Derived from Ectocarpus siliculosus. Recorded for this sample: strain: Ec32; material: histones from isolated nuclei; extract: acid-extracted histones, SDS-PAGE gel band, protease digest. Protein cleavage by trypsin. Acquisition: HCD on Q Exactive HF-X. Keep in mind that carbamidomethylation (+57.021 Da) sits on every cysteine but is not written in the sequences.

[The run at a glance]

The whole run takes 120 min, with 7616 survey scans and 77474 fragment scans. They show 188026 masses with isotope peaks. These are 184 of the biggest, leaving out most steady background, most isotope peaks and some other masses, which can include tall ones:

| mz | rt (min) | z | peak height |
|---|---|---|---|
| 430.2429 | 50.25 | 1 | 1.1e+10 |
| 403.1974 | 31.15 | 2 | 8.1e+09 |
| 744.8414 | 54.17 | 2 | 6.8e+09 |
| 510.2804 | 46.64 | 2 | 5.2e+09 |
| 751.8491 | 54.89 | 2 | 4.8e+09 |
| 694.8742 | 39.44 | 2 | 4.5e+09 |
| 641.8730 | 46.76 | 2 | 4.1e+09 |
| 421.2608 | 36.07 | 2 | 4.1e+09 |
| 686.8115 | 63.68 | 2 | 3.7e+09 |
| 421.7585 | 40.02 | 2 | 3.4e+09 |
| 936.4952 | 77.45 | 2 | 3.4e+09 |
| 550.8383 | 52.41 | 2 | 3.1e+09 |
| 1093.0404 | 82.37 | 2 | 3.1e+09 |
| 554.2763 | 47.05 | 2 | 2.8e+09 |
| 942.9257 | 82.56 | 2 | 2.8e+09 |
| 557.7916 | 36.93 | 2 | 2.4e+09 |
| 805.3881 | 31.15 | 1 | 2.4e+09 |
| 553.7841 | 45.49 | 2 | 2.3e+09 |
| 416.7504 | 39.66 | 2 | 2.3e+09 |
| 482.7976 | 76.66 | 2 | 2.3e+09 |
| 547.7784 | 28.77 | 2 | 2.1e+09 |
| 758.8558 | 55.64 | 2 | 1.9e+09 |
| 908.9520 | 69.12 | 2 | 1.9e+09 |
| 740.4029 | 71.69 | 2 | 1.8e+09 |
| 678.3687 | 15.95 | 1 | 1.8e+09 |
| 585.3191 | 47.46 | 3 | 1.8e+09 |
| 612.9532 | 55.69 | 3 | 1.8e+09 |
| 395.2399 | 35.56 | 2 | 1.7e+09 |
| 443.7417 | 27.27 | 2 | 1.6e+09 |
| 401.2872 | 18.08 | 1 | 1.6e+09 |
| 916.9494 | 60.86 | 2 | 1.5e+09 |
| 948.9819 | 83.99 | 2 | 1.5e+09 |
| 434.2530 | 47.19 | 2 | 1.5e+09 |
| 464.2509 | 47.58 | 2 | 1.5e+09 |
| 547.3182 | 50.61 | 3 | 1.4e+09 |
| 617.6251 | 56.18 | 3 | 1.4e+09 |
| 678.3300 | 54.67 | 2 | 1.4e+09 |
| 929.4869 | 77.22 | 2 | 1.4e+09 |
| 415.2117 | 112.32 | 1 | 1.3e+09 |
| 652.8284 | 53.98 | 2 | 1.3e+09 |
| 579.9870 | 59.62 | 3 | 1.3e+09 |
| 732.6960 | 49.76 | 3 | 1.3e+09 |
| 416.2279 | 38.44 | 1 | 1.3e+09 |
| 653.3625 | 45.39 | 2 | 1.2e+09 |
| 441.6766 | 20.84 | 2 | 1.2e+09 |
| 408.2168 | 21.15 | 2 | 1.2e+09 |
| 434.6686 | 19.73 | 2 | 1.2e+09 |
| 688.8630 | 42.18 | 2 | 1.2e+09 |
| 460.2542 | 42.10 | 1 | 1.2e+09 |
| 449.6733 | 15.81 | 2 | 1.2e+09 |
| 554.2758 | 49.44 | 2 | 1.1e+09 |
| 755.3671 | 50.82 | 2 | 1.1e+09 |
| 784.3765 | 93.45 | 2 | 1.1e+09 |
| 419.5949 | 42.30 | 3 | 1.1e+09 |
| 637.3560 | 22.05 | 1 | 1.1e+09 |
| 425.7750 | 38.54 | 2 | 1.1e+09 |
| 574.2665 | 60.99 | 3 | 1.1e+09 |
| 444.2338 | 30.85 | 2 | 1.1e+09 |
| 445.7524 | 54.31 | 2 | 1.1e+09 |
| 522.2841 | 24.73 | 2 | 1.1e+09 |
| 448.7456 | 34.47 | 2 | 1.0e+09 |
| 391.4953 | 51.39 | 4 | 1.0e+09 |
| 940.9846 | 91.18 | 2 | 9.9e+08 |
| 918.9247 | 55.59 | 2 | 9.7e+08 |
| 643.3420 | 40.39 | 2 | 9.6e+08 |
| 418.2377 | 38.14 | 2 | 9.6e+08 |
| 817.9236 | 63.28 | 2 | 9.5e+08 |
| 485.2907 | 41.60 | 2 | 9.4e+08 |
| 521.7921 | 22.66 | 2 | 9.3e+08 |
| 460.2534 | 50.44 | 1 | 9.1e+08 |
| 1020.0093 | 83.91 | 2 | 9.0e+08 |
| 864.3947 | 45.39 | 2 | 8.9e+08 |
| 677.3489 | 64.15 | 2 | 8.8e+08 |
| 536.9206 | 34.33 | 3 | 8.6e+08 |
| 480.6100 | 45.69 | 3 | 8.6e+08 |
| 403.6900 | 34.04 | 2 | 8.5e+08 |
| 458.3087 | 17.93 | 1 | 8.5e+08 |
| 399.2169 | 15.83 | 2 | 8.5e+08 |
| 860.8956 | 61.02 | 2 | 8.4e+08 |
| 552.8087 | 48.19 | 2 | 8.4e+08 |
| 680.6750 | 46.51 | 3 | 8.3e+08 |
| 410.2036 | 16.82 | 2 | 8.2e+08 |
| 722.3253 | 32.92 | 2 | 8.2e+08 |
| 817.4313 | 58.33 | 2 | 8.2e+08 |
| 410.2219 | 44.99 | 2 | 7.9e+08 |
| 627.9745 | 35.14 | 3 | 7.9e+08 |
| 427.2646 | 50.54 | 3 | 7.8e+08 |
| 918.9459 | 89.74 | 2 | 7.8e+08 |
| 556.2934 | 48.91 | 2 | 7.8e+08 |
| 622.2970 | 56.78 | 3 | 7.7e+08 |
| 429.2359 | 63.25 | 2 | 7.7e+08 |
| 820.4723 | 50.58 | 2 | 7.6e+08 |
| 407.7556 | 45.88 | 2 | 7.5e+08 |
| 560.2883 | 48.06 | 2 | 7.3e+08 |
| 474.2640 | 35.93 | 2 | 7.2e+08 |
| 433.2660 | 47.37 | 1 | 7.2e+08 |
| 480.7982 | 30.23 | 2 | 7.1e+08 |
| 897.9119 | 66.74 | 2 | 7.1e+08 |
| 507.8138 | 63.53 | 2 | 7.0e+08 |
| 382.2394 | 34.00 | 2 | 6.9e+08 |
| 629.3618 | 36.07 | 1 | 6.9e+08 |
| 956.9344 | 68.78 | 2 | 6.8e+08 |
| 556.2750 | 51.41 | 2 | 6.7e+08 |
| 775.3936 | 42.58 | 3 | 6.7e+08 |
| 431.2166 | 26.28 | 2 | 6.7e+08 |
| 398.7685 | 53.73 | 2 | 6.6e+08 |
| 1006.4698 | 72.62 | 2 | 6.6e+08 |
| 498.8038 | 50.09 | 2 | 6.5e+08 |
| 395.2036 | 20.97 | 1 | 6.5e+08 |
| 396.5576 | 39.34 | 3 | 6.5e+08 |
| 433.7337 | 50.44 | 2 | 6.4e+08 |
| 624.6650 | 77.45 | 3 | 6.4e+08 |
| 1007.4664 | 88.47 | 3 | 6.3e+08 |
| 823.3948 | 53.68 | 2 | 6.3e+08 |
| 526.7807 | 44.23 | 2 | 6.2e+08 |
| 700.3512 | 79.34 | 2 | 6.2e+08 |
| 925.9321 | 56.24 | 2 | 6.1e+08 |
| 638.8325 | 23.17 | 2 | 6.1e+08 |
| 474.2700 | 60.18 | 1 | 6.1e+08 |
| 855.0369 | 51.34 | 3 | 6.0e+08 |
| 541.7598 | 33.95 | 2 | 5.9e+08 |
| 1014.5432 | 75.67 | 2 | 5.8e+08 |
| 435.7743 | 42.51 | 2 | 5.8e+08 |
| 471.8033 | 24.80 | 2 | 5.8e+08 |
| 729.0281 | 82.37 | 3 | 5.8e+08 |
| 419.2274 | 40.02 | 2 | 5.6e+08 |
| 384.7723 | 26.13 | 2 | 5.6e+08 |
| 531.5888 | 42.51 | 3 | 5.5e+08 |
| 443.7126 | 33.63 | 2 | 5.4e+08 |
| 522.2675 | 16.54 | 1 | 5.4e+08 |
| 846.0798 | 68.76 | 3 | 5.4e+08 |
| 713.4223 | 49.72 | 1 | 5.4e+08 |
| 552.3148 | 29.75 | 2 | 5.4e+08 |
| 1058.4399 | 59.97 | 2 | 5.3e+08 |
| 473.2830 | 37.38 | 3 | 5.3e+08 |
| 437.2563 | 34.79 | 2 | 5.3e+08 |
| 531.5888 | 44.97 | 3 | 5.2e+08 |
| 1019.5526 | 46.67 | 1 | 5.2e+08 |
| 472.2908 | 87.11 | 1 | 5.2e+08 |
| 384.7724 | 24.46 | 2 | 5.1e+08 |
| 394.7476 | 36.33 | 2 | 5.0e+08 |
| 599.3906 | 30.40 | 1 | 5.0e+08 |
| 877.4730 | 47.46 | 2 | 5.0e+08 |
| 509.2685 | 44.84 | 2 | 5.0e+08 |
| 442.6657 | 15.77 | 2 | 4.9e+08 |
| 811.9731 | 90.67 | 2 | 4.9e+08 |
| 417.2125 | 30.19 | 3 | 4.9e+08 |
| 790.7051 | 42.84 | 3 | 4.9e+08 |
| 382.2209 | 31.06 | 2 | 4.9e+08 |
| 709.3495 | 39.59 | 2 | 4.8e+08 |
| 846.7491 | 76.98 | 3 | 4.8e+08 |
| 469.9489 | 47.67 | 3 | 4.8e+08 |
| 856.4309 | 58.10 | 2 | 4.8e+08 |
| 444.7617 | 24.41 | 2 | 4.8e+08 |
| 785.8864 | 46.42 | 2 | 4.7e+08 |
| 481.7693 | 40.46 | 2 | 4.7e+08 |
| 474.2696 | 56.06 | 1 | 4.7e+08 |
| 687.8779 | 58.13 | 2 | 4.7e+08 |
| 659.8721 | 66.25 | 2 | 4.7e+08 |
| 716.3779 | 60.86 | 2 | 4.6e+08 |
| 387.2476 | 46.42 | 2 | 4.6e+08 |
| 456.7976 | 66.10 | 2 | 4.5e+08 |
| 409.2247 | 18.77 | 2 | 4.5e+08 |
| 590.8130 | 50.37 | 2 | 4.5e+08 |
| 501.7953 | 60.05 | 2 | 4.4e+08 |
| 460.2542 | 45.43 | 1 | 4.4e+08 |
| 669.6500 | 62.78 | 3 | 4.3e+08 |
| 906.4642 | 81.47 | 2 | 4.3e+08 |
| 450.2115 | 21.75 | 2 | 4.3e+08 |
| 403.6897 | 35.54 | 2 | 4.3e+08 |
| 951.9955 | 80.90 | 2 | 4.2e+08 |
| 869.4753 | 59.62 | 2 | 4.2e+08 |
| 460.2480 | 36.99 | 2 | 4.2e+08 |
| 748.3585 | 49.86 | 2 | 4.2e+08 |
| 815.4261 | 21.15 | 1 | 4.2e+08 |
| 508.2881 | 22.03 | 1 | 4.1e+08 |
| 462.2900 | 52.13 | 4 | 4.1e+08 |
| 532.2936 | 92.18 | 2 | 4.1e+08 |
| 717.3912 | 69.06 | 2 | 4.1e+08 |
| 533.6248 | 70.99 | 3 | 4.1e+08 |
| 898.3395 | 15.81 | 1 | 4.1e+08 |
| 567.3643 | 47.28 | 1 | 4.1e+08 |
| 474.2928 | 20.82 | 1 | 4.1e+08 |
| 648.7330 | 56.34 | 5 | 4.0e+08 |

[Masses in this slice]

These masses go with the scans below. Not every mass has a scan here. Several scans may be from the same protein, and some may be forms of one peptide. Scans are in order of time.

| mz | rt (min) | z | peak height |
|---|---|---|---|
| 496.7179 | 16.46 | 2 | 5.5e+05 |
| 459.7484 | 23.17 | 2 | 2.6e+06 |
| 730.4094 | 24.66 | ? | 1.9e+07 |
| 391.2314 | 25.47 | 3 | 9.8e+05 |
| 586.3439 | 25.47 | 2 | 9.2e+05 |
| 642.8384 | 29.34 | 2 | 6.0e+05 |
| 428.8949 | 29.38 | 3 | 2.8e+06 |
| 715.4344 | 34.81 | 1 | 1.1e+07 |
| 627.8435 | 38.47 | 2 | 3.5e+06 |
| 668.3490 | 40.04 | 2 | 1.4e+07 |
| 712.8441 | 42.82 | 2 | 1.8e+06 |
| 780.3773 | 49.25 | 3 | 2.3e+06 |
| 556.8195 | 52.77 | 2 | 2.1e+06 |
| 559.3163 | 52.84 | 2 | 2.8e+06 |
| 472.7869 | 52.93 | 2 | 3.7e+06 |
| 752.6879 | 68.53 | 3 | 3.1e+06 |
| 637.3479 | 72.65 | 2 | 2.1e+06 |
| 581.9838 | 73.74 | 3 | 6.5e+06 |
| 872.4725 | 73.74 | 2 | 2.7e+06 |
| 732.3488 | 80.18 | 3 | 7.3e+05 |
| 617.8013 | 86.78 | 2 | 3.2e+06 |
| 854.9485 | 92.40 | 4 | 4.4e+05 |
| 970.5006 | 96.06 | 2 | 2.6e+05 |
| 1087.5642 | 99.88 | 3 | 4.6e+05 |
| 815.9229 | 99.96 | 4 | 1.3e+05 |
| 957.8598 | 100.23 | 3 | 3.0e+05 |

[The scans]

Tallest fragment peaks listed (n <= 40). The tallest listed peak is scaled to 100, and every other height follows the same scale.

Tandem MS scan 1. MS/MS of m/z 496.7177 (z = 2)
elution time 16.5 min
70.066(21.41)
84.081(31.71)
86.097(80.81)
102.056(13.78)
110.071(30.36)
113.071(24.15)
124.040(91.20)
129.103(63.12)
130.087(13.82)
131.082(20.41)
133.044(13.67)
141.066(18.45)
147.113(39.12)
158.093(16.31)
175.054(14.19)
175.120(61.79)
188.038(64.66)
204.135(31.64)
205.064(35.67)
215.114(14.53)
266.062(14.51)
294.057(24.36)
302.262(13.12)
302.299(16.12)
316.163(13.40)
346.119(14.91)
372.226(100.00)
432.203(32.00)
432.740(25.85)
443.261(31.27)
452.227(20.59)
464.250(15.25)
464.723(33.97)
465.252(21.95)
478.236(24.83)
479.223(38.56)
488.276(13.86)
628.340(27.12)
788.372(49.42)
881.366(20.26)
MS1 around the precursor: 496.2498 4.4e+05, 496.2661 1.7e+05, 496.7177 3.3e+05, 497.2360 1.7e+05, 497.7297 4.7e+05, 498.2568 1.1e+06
What each peak is: y1 147.11; y2 204.14; y4 372.23; y5 443.26; y7 628.34; y8 788.37; b2 205.06; y1-18 129.10; y1-17 130.09; b2-64 141.07; internal-CGQ 346.12; imm P 70.07; imm K-17 84.08; imm C(cam) 133.04
Suggested sequence: GM[Oxidation]CGQAPAGK
Confidence in the match: high
Protein: Urea/Na+ high-affinity symporter (Dur3, D7FH11)

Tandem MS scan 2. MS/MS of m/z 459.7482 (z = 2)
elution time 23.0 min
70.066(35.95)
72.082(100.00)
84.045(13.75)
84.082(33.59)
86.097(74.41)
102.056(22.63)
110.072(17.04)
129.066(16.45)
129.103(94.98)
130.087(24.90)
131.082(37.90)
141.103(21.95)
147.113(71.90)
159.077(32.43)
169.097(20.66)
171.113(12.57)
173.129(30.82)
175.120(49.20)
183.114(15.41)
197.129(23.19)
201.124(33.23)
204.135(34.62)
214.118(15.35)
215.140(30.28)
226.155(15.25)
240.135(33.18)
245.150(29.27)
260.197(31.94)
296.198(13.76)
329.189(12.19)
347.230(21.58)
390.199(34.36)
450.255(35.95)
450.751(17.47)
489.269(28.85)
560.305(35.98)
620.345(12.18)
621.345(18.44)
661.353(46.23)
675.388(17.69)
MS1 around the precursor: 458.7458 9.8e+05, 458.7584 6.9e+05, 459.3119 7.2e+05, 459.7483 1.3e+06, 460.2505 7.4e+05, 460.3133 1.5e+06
What each peak is: y1 147.11; y2 204.14; y4 390.20; y5 489.27; y6 560.31; y7 661.35; b2 159.08; y1-18 129.10; y1-17 130.09; b3-18 240.14; a2 131.08; imm V 72.08; imm E-18 84.05; imm K-17 84.08; imm E 102.06
Suggested sequence: GTVTAVGEGK
Confidence in the match: high
Protein: 20 kDa chaperonin, chloroplastic (CPN, D7G2W2)

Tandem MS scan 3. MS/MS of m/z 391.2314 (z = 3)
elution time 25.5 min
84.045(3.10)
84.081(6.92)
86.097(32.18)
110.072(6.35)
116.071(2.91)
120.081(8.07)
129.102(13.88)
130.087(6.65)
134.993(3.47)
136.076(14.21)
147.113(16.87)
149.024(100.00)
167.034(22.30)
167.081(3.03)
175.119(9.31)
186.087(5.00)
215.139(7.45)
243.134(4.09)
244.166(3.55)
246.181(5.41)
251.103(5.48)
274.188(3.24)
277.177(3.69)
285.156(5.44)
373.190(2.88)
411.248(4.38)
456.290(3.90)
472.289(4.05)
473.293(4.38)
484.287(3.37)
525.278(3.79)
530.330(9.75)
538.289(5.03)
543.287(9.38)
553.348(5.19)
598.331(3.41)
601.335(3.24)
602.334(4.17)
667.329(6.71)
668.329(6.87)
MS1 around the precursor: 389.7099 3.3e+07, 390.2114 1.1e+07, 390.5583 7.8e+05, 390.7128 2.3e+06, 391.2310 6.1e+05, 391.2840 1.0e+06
What each peak is: y1 147.11; y2 246.18; y5 530.33; b5 543.29; y1-18 129.10; y1-17 130.09; y4-17 456.29; b5-18 525.28; imm Q-17 84.05; imm K-17 84.08
Suggested sequence: STRPTVGQVVK
Confidence in the match: fairly high
Protein: 20 kDa chaperonin, chloroplastic (CPN, D7G2W2)

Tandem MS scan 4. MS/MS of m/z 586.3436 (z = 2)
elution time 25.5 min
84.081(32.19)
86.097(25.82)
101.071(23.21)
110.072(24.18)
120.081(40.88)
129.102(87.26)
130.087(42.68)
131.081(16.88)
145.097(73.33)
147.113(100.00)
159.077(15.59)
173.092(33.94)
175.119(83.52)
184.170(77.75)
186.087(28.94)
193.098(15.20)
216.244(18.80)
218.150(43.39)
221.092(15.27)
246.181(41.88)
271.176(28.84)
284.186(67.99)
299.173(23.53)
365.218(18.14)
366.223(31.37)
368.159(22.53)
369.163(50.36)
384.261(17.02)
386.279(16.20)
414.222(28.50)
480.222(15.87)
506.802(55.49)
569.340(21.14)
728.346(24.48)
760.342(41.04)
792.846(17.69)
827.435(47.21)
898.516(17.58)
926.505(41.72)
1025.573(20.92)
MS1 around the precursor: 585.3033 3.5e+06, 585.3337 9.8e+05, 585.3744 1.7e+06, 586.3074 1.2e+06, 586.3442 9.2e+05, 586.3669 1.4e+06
What each peak is: y1 147.11; y2 246.18; b8 827.44; b8^2+ 414.22; b9 926.51; b10 1025.57; y1-18 129.10; y1-17 130.09; a9 898.52; imm K-17 84.08; imm Q 101.07
Suggested sequence: STRPTVGQVVK
Confidence in the match: fairly high
Protein: 20 kDa chaperonin, chloroplastic (CPN, D7G2W2)

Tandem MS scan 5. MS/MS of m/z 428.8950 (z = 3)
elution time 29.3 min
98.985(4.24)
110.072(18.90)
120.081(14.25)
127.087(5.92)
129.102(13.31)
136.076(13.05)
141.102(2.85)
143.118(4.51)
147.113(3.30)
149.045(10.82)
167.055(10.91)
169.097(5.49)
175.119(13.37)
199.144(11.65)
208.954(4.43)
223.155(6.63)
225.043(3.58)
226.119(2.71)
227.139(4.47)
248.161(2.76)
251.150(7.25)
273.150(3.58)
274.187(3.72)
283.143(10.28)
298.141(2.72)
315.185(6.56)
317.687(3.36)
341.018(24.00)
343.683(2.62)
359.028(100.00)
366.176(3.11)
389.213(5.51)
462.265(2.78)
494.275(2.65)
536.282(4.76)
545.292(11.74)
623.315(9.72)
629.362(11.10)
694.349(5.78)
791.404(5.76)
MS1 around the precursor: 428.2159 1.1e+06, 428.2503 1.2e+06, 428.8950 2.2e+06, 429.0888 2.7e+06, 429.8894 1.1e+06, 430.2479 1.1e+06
What each peak is: y1 175.12; y3 389.21; y4 536.28; y5 623.32; y6 694.35; y7 791.40; b2 251.15; b3 366.18; b4 494.28; a2 223.16; imm H 110.07; imm F 120.08
Suggested sequence: HLDKPASFVDR
Confidence in the match: high
Protein: Coatomer subunit epsilon (CPC22, D7FXM7)

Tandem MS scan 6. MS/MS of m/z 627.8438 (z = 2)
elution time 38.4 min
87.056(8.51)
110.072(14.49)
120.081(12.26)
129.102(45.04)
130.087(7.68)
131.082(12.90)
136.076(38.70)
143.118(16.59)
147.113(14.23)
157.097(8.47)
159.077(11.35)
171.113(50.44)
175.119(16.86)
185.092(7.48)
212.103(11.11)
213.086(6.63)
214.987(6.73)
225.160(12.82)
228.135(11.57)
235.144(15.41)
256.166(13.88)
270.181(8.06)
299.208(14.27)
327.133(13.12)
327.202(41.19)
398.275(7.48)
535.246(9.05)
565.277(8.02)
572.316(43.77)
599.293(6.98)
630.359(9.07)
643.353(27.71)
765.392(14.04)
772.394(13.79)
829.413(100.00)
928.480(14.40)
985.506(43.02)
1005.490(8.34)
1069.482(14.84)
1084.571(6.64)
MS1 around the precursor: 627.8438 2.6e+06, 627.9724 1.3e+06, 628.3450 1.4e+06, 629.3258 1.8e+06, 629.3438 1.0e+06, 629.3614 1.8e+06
What each peak is: y1 175.12; y6 572.32; y7 643.35; y8 772.39; y9 829.41; y10 928.48; y11 985.51; y12 1084.57; b2 171.11; b3 270.18; b4 327.20; a2 143.12; a4 299.21; internal-VG-28 129.10; internal-AS-28 131.08; internal-VG 157.10; internal-AS 159.08; internal-AVG 228.14; internal-VGV 256.17
Suggested sequence: VAVGVGEAPAAASR
Confidence in the match: high
Protein: Similar to ubiquitin-conjugating enzyme E2, J1 (Predicted) (Esi_0015_0138, D8LFM3)

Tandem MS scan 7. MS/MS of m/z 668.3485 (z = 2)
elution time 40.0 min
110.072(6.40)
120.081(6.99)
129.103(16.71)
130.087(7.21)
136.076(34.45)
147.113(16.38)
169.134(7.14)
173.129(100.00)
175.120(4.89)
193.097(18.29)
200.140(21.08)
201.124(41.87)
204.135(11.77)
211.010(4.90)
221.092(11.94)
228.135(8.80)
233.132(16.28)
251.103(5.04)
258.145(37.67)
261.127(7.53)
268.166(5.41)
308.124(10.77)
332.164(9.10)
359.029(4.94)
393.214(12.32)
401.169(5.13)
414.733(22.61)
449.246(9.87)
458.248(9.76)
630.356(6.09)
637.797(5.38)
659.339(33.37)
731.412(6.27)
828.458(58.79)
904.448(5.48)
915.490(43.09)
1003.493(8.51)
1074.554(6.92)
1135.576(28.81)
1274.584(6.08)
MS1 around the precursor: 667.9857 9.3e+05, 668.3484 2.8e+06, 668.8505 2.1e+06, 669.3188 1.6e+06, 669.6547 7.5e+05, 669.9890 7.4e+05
What each peak is: y1 147.11; y5 630.36; y6 731.41; y7 828.46; y7^2+ 414.73; y8 915.49; y8^2+ 458.25; y10 1135.58; b2 201.12; b3 258.15; y1-18 129.10; y1-17 130.09; y8-18^2+ 449.25; a2 173.13; precursor-18^2+ 659.34; internal-GY-28 193.10; internal-GY 221.09; internal-YS 251.10; internal-GYS 308.12; imm Y 136.08
Suggested sequence: SLGYSPTNQQLK
Confidence in the match: high
Protein: Calmodulin (Esi_0271_0046, D8LJU6)

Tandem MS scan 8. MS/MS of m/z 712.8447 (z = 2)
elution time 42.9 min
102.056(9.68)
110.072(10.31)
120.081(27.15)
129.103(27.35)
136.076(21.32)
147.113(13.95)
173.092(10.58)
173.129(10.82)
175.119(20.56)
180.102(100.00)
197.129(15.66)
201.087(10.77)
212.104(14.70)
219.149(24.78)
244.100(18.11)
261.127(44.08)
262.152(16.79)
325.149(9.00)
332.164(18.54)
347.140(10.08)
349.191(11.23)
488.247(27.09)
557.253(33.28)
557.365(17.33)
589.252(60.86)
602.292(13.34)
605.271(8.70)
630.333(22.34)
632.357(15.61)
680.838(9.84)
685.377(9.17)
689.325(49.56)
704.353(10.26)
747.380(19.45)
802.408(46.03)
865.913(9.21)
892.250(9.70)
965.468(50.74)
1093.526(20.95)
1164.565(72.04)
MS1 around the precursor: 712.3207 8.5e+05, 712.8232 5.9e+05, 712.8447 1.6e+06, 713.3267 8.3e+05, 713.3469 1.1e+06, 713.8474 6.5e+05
What each peak is: y1 175.12; y2 262.15; y4 488.25; y5 602.29; y6 689.33; y7 802.41; y8 965.47; y9 1093.53; y10 1164.57; b2 261.13; b3 332.16; b2-64 197.13; b5-18 605.27; internal-NP 212.10; internal-M[Oxidation]AQ 347.14; imm E 102.06; imm Y 136.08
Suggested sequence: LM[Oxidation]AQYLSNPESR
Confidence in the match: high
Protein: Coatomer subunit epsilon (CPC22, D7FXM7)

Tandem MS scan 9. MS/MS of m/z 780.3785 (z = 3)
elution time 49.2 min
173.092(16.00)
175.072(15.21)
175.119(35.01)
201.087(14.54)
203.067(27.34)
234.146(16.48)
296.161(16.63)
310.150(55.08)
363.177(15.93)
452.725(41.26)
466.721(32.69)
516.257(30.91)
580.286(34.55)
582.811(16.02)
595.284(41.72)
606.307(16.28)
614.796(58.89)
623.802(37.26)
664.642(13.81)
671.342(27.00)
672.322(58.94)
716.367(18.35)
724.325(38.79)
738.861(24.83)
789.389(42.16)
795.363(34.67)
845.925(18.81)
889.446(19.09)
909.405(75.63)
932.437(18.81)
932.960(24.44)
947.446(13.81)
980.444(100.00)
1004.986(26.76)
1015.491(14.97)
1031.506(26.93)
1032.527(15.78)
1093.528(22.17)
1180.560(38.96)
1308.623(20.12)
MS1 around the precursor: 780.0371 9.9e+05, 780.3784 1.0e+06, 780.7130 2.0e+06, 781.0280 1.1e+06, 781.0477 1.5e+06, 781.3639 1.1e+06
What each peak is: y1 175.12; y5 595.28; y6 724.33; y7 795.36; y8 909.41; y9 980.44; y10 1093.53; y11 1180.56; y12 1308.62; y18^2+ 1015.49; b2 173.09; b3 310.15; b6 672.32; b8 932.44; b8^2+ 466.72; b9 1031.51; b9^2+ 516.26; b10^2+ 580.29; b11^2+ 623.80; b11-18^2+ 614.80; b12-18^2+ 671.34; internal-AE 201.09; internal-HPQ 363.18
Suggested sequence: TAHPQHPYVQSLANAESAFDR
Confidence in the match: high
Protein: Coatomer subunit epsilon (CPC22, D7FXM7)

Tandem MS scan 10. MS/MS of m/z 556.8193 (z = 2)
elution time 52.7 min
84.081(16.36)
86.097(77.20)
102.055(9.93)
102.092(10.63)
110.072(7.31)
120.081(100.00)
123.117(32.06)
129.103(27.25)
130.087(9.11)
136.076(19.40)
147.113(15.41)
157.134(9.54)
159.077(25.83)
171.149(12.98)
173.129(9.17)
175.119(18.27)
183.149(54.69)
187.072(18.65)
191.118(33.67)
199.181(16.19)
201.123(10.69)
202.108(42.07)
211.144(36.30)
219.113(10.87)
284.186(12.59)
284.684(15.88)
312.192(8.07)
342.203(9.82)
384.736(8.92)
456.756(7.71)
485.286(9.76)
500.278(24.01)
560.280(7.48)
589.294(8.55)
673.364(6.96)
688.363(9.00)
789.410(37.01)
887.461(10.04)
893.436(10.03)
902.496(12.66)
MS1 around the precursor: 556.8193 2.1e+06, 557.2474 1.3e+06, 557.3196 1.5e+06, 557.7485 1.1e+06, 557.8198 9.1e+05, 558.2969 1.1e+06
What each peak is: y1 175.12; y5 589.29; y6 688.36; y7 789.41; y8 902.50; y9^2+ 500.28; b2 211.14; a2 183.15; internal-PIT 312.19; imm L/I 86.10; imm E 102.06
Suggested sequence: IPITVEVGER
Confidence in the match: high
Protein: 20 kDa chaperonin, chloroplastic (CPN, D7G2W2)

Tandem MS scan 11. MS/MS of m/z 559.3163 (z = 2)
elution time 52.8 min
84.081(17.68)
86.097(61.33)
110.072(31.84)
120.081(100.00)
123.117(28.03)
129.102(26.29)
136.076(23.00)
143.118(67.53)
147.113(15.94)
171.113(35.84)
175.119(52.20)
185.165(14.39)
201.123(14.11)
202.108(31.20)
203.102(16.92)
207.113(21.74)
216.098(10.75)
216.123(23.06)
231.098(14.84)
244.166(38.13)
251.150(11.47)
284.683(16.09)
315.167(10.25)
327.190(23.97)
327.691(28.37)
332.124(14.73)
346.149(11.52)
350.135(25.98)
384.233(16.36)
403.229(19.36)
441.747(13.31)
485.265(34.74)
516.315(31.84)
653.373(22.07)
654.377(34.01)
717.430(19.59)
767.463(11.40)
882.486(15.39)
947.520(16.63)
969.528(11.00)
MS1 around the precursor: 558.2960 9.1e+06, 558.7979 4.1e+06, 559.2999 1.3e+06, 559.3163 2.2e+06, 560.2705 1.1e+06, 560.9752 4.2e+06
What each peak is: y1 147.11; y2 244.17; y7 717.43; y9 947.52; b2 171.11; y1-18 129.10; a2 143.12; imm K-17 84.08; imm L/I 86.10; imm F 120.08
Suggested sequence: AVTEGGVFLPK
Confidence in the match: fairly high
Protein: 20 kDa chaperonin, chloroplastic (CPN, D7G2W2)
Likely co-fragmented peptide: FSDLHLLDR/2 at m/z 558.30, with y1 175.12; b3 350.14; y3 403.23; y4 516.32; y5 653.37

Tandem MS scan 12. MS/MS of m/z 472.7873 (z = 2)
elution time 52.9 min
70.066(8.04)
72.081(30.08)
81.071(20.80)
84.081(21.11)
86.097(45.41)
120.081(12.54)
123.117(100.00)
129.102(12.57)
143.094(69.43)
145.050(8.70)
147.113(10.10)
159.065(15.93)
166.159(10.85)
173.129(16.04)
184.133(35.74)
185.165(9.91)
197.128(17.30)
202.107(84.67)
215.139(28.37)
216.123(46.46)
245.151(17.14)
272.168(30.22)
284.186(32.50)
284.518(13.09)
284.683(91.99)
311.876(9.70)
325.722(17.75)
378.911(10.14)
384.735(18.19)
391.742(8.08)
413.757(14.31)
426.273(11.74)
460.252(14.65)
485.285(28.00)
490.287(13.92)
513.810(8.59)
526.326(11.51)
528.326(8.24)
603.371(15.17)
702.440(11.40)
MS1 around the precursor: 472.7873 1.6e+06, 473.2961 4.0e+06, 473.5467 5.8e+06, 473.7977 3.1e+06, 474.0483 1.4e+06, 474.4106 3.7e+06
What each peak is: y1 147.11; y4 490.29; y5 603.37; y6 702.44; y1-18 129.10; a2 215.14; imm V 72.08; imm K-17 84.08; imm L/I 86.10
Suggested sequence: EIVIETLK
Confidence in the match: high
Protein: Coatomer subunit epsilon (CPC22, D7FXM7)

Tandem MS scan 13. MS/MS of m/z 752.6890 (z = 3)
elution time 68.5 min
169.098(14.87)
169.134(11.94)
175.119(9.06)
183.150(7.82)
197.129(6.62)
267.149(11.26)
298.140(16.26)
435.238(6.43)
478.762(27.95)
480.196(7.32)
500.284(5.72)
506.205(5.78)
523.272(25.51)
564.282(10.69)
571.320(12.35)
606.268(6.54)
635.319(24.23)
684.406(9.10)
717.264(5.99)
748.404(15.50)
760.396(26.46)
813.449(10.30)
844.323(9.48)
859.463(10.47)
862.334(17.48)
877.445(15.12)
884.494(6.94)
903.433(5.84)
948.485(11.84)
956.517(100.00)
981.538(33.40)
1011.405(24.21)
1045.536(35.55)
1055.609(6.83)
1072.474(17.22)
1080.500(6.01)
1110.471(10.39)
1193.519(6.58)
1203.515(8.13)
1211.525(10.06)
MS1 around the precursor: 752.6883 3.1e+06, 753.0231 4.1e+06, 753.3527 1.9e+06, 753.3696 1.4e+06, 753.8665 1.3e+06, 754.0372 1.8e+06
What each peak is: y1 175.12; y3 435.24; y4 564.28; y5 635.32; y6 748.40; y7 877.45; y8 948.49; y9 1045.54; y9^2+ 523.27; b9 1011.41; b9^2+ 506.21; b10 1110.47; b11 1211.53; b11^2+ 606.27; y4-64 500.28; y5-64 571.32; y6-64 684.41; y7-64 813.45; y9-64 981.54; b11-18 1193.52; a2 267.15; internal-PAE 298.14
Suggested sequence: FFDKDGDGEVTPAELAEIM[Oxidation]R
Confidence in the match: high
Protein: Calmodulin (Esi_0271_0046, D8LJU6)

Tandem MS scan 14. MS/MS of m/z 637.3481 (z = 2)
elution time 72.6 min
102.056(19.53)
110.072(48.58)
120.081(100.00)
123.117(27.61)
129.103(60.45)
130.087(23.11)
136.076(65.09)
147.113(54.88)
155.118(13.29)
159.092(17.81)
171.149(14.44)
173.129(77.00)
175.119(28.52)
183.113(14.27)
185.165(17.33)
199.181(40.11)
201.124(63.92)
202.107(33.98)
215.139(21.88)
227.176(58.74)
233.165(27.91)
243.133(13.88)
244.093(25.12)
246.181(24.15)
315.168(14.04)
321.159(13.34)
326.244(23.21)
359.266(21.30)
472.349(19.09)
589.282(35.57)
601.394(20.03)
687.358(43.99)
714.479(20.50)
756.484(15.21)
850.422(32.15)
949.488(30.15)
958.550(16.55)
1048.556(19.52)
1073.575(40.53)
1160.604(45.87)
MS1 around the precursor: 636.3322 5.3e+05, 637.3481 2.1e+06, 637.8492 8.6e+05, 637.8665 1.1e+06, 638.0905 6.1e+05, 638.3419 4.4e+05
What each peak is: y1 147.11; y2 246.18; y3 359.27; y4 472.35; y5 601.39; y6 714.48; y8 958.55; y9 1073.58; y10 1160.60; b2 201.12; y1-18 129.10; y1-17 130.09; b2-18 183.11; a2 173.13; imm E 102.06
Suggested sequence: LSDDEIELLVK
Confidence in the match: high
Protein: Calmodulin (Esi_0271_0046, D8LJU6)
Likely co-fragmented peptide: LLVVYPWTQR/2 at m/z 637.87, with y1 175.12; b2 227.18; b3 326.24; y5 687.36; y6 850.42; y7 949.49; y8 1048.56

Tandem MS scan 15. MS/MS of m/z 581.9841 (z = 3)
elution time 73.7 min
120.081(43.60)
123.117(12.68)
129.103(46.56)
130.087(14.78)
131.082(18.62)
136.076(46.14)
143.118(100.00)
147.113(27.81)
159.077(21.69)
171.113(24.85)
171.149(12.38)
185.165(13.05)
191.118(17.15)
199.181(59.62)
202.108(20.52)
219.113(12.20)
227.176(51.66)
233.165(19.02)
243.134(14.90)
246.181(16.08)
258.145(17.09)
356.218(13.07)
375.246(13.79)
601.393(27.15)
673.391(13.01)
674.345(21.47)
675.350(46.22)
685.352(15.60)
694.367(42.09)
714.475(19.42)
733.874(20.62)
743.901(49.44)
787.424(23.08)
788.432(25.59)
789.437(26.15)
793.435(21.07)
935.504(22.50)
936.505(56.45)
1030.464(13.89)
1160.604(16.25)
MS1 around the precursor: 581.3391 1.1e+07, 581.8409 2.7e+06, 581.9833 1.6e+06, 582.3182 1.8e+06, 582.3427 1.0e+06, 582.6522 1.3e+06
Relative to scan 14, the neutral mass is about 470.25 Da heavier. Recurring here: scan 14's y1, y2, y5, y6 and y10.
What each peak is: y1 147.11; y2 246.18; y5 601.39; y6 714.48; y10 1160.60; y14^2+ 787.42; b2 171.11; b10 1030.46; y1-18 129.10; y1-17 130.09; a2 143.12; internal-IEL 356.22
Suggested sequence: GLGDKLSDDEIELLVK
Confidence in the match: fairly high
Protein: Calmodulin (Esi_0271_0046, D8LJU6)

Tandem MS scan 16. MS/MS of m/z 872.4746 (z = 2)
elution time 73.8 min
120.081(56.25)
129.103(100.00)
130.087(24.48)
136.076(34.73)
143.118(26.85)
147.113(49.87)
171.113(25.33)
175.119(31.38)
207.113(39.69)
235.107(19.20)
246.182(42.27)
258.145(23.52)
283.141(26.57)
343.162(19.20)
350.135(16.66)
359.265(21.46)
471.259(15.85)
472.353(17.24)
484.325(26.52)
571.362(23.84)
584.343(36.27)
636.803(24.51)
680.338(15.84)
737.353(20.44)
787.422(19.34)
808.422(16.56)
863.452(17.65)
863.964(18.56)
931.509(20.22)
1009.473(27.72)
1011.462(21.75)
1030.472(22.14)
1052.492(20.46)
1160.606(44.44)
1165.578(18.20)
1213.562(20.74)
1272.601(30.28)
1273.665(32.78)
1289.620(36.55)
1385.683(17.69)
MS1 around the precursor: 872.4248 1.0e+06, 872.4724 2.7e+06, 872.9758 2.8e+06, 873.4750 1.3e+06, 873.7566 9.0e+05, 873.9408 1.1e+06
Same neutral mass as scan 15, at another charge and at about the same time. The peaks in common include scan 15's b2, b10, y1, y2, y10 and y14^2+.
What each peak is: y1 147.11; y2 246.18; y3 359.27; y4 472.35; y10 1160.61; y14^2+ 787.42; b2 171.11; b4 343.16; b5 471.26; b6 584.34; b10 1030.47; b12 1272.60; b12^2+ 636.80; b13 1385.68; y1-18 129.10; y1-17 130.09; a2 143.12; precursor-17^2+ 863.96
Suggested sequence: GLGDKLSDDEIELLVK
Confidence in the match: high
Protein: Calmodulin (Esi_0271_0046, D8LJU6)

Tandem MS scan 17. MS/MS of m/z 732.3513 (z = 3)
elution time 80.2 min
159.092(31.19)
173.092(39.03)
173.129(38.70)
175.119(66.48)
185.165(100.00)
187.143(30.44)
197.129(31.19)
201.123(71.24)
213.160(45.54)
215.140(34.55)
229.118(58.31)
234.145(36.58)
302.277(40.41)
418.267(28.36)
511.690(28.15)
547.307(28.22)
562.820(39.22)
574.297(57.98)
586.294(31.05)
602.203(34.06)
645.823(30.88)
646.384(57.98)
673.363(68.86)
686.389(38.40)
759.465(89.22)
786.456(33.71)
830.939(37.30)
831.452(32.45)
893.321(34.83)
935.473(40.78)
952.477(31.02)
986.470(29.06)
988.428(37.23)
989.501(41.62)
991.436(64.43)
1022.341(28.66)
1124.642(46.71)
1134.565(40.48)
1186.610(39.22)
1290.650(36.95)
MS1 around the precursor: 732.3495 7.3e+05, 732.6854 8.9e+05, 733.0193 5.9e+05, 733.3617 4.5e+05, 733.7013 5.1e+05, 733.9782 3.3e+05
What each peak is: y2 234.15; y4 418.27; y5 547.31; y6 646.38; y7 759.47; b5 602.20; b7 893.32; b8^2+ 511.69; y4-17^2+ 201.12
Suggested sequence: M[Oxidation]HMGEYQEAETILVEAISK
Confidence in the match: low
Competing matches: MHM[Oxidation]GEYQEAETILVEAISK (low)
These differ only in where the modification sits.
Protein: Coatomer subunit epsilon (CPC22, D7FXM7)

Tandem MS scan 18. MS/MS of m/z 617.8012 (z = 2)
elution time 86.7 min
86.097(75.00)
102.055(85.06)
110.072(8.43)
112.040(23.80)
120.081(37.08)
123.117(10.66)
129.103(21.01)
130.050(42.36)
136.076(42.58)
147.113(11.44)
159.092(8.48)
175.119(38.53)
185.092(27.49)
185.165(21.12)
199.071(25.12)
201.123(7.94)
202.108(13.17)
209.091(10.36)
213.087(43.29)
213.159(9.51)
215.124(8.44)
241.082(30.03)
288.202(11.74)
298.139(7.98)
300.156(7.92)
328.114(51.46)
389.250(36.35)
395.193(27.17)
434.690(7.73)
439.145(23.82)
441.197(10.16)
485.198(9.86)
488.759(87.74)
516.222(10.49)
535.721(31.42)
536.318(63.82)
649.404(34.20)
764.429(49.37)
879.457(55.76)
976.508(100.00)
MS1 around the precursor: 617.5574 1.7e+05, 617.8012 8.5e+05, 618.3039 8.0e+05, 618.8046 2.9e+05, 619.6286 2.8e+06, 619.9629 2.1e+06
What each peak is: y1 175.12; y2 288.20; y3 389.25; y4 536.32; y5 649.40; y6 764.43; y7 879.46; y8 976.51; y8^2+ 488.76; b1 130.05; b2-18 241.08; a1 102.06; internal-PD-28 185.09; internal-PD 213.09; internal-PDD 328.11; internal-PDDL 441.20; imm L/I 86.10; imm F 120.08
Suggested sequence: [Acetyl]-SEPDDLFTLR
Confidence in the match: high
Protein: Coatomer subunit epsilon (CPC22, D7FXM7)

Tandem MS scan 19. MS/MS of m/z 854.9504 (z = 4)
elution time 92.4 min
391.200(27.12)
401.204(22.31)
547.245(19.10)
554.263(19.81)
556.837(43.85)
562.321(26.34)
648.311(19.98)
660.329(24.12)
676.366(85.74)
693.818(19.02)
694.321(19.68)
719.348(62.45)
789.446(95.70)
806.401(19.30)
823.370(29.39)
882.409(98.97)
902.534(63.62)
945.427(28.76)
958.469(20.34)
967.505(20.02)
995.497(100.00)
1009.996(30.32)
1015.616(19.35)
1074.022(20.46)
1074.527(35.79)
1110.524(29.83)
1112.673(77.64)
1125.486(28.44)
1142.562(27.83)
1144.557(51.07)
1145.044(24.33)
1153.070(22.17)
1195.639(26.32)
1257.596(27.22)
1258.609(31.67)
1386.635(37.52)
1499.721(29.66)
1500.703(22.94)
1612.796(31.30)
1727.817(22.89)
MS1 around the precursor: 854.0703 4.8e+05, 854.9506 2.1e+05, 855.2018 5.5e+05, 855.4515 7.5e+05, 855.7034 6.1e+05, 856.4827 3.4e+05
What each peak is: y6 562.32; y7 676.37; y8 789.45; y9 902.53; y10 1015.62; y11 1112.67; y11^2+ 556.84; b5 648.31; b6 719.35; b7 882.41; b8 995.50; b9 1142.56; b10 1257.60; b11 1386.64; b11^2+ 693.82; b12 1499.72; b13 1612.80; b14 1727.82; b16^2+ 1010.00; b17^2+ 1074.02; b19^2+ 1153.07; b19-17^2+ 1144.56; a8 967.51; b11^2+ iso1 694.32; b17^2+ iso1 1074.53; b10 iso1 1258.61
Suggested sequence: RYQEAAYIFDELIDKYQASPLLLNSSAVAK
Confidence in the match: high
Protein: Coatomer subunit epsilon (CPC22, D7FXM7)

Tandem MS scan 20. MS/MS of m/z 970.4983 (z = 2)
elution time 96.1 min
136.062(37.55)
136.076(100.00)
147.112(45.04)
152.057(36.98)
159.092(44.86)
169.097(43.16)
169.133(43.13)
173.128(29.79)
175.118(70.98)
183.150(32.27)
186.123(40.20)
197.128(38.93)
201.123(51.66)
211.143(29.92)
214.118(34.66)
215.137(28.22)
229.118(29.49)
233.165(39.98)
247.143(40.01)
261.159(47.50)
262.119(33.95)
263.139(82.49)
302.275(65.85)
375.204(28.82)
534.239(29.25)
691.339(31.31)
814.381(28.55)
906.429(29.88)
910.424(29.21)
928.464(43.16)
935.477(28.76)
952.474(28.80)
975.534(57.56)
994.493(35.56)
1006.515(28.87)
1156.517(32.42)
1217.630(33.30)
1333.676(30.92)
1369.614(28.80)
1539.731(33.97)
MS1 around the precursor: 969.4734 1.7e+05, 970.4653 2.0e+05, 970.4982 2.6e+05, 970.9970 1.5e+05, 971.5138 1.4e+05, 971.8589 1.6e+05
What each peak is: none
Suggested sequence: no confident match

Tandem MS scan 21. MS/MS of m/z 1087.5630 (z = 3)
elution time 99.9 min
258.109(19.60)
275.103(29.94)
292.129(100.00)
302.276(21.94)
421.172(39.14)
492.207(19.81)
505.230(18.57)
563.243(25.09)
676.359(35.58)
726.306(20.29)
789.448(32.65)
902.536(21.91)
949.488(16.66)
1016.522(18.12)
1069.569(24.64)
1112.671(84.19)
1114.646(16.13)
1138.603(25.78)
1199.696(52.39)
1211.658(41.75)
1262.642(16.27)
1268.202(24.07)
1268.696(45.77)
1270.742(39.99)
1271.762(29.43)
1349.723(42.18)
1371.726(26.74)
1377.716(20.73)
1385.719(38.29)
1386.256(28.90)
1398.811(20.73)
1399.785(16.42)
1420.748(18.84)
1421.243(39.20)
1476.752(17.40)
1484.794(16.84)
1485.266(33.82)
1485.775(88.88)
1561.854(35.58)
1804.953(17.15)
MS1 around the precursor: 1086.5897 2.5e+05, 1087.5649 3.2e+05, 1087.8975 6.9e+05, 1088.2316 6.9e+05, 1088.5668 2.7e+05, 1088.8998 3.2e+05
Relative to scan 19, this peptide measures about 156.11 Da lighter. The peaks in common include scan 19's y7, y8, y9 and y11. Moved by the same mass: scan 19's b5 to 492.21 (b4 here), b6 to 563.24 (b5 here), b7 to 726.31 (b6 here).
What each peak is: y7 676.36; y8 789.45; y9 902.54; y11 1112.67; y12 1199.70; y13 1270.74; y14 1398.81; y15 1561.85; y17 1804.95; y22^2+ 1211.66; y23^2+ 1268.20; y24^2+ 1349.72; y26^2+ 1420.75; y27^2+ 1485.27; b2 292.13; b3 421.17; b4 492.21; b5 563.24; b6 726.31; y27-17^2+ 1476.75; b2-17 275.10; internal-QE 258.11; internal-IFDE 505.23; y23^2+ iso1 1268.70; y26^2+ iso1 1421.24; y27^2+ iso1 1485.78
Suggested sequence: YQEAAYIFDELIDKYQASPLLLNSSAVAK
Confidence in the match: high
Protein: Coatomer subunit epsilon (CPC22, D7FXM7)

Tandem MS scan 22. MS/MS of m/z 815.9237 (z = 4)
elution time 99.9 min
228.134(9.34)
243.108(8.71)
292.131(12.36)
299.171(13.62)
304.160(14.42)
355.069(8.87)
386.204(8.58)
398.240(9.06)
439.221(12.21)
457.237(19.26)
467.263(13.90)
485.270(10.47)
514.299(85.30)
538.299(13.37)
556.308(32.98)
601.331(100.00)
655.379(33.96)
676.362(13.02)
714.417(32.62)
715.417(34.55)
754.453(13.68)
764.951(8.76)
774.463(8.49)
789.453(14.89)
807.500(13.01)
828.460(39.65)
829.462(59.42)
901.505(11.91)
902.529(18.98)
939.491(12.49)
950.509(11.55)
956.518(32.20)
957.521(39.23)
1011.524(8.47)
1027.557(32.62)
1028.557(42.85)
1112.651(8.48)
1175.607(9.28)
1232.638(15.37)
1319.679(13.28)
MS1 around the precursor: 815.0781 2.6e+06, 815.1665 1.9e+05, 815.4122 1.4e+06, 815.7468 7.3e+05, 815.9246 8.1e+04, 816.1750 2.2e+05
The same neutral mass as scan 21, at another charge and at about the same time. Recurring here: scan 21's b2, y7, y8, y9 and y11.
What each peak is: y7 676.36; y8 789.45; y9 902.53; y11 1112.65; b2 292.13
Suggested sequence: YQEAAYIFDELIDKYQASPLLLNSSAVAK
Confidence in the match: low
Protein: Coatomer subunit epsilon (CPC22, D7FXM7), if the peptide is right

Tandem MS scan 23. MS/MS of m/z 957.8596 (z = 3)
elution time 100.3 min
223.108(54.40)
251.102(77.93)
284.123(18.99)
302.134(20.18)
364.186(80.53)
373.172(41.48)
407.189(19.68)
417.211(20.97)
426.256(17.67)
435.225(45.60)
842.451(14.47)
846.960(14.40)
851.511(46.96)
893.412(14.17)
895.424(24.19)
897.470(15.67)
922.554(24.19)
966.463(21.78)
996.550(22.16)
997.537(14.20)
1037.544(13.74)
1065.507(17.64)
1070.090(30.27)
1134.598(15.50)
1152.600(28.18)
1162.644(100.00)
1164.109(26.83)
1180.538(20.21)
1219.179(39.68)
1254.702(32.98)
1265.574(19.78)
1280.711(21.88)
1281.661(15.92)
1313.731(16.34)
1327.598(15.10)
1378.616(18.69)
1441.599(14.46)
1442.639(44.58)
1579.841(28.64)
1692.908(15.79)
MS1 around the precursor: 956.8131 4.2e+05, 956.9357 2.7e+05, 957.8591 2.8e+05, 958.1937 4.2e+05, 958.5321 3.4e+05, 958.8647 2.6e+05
What each peak is: y8 851.51; y8^2+ 426.26; y9 922.55; y11 1152.60; y12 1280.71; y15 1579.84; y16 1692.91; y16^2+ 846.96; y19^2+ 996.55; y20^2+ 1070.09; y22^2+ 1162.64; y23^2+ 1219.18; y24^2+ 1254.70; b2 251.10; b3 364.19; b4 435.23; y11-18 1134.60; b4-18 417.21; a2 223.11; internal-DAP 284.12
Suggested sequence: SYLALGQFSIVLGEIKDDAPPALQAVR
Confidence in the match: fairly high
Protein: Coatomer subunit epsilon (CPC22, D7FXM7)

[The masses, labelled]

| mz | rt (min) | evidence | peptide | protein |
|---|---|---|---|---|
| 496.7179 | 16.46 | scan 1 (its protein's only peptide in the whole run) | GM[Oxidation]CGQAPAGK | Dur3 (rests on one peptide) |
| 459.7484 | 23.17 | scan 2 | GTVTAVGEGK | CPN |
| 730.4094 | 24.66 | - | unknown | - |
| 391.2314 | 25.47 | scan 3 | STRPTVGQVVK | CPN |
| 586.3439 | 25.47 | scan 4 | STRPTVGQVVK | CPN |
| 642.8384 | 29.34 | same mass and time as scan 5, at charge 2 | HLDKPASFVDR | CPC22 |
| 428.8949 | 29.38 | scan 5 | HLDKPASFVDR | CPC22 |
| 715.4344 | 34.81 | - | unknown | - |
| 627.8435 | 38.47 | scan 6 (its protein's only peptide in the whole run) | VAVGVGEAPAAASR | Similar to ubiquitin-conjugating enzyme E2, J1 (Predicted) (D8LFM3) (rests on one peptide) |
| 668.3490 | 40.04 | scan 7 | SLGYSPTNQQLK | Calmodulin (D8LJU6) |
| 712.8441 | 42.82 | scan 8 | LM[Oxidation]AQYLSNPESR | CPC22 |
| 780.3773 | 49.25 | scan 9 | TAHPQHPYVQSLANAESAFDR | CPC22 |
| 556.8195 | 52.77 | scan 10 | IPITVEVGER | CPN |
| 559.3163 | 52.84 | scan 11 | AVTEGGVFLPK | CPN |
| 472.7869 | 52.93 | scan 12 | EIVIETLK | CPC22 |
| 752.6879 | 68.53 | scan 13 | FFDKDGDGEVTPAELAEIM[Oxidation]R | Calmodulin (D8LJU6) |
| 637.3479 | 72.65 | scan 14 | LSDDEIELLVK | Calmodulin (D8LJU6) |
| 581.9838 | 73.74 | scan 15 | GLGDKLSDDEIELLVK | Calmodulin (D8LJU6) |
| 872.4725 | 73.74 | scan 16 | GLGDKLSDDEIELLVK | Calmodulin (D8LJU6) |
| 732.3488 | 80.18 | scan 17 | M[Oxidation]HMGEYQEAETILVEAISK (site uncertain) | CPC22 |
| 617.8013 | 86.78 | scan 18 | [Acetyl]-SEPDDLFTLR | CPC22 |
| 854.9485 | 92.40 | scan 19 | RYQEAAYIFDELIDKYQASPLLLNSSAVAK | CPC22 |
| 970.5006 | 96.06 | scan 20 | unknown | - |
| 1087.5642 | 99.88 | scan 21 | YQEAAYIFDELIDKYQASPLLLNSSAVAK | CPC22 |
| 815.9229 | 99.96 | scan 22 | YQEAAYIFDELIDKYQASPLLLNSSAVAK (uncertain) | CPC22, if the peptide is right |
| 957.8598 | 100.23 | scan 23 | SYLALGQFSIVLGEIKDDAPPALQAVR | CPC22 |

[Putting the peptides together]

- Scans 2, 3, 4, 10 and 11: 4 peptides of 20 kDa chaperonin, chloroplastic (CPN, D7G2W2). These scans cover residues 102-112, 121-130, 139-148 and 222-232 of its 289 residues.
- Scans 5, 8, 9, 12, 17, 18, 19, 21 and 23: 9 peptides of Coatomer subunit epsilon (CPC22, D7FXM7). These scans cover residues 2-11, 47-93, 185-233, 250-260 and 267-287 of its 295 residues. Scan 22 may belong here too.
- Scans 7, 13, 14, 15 and 16: 4 peptides of Calmodulin (Esi_0271_0046, D8LJU6). These scans cover residues 45-56 and 98-133 of its 154 residues.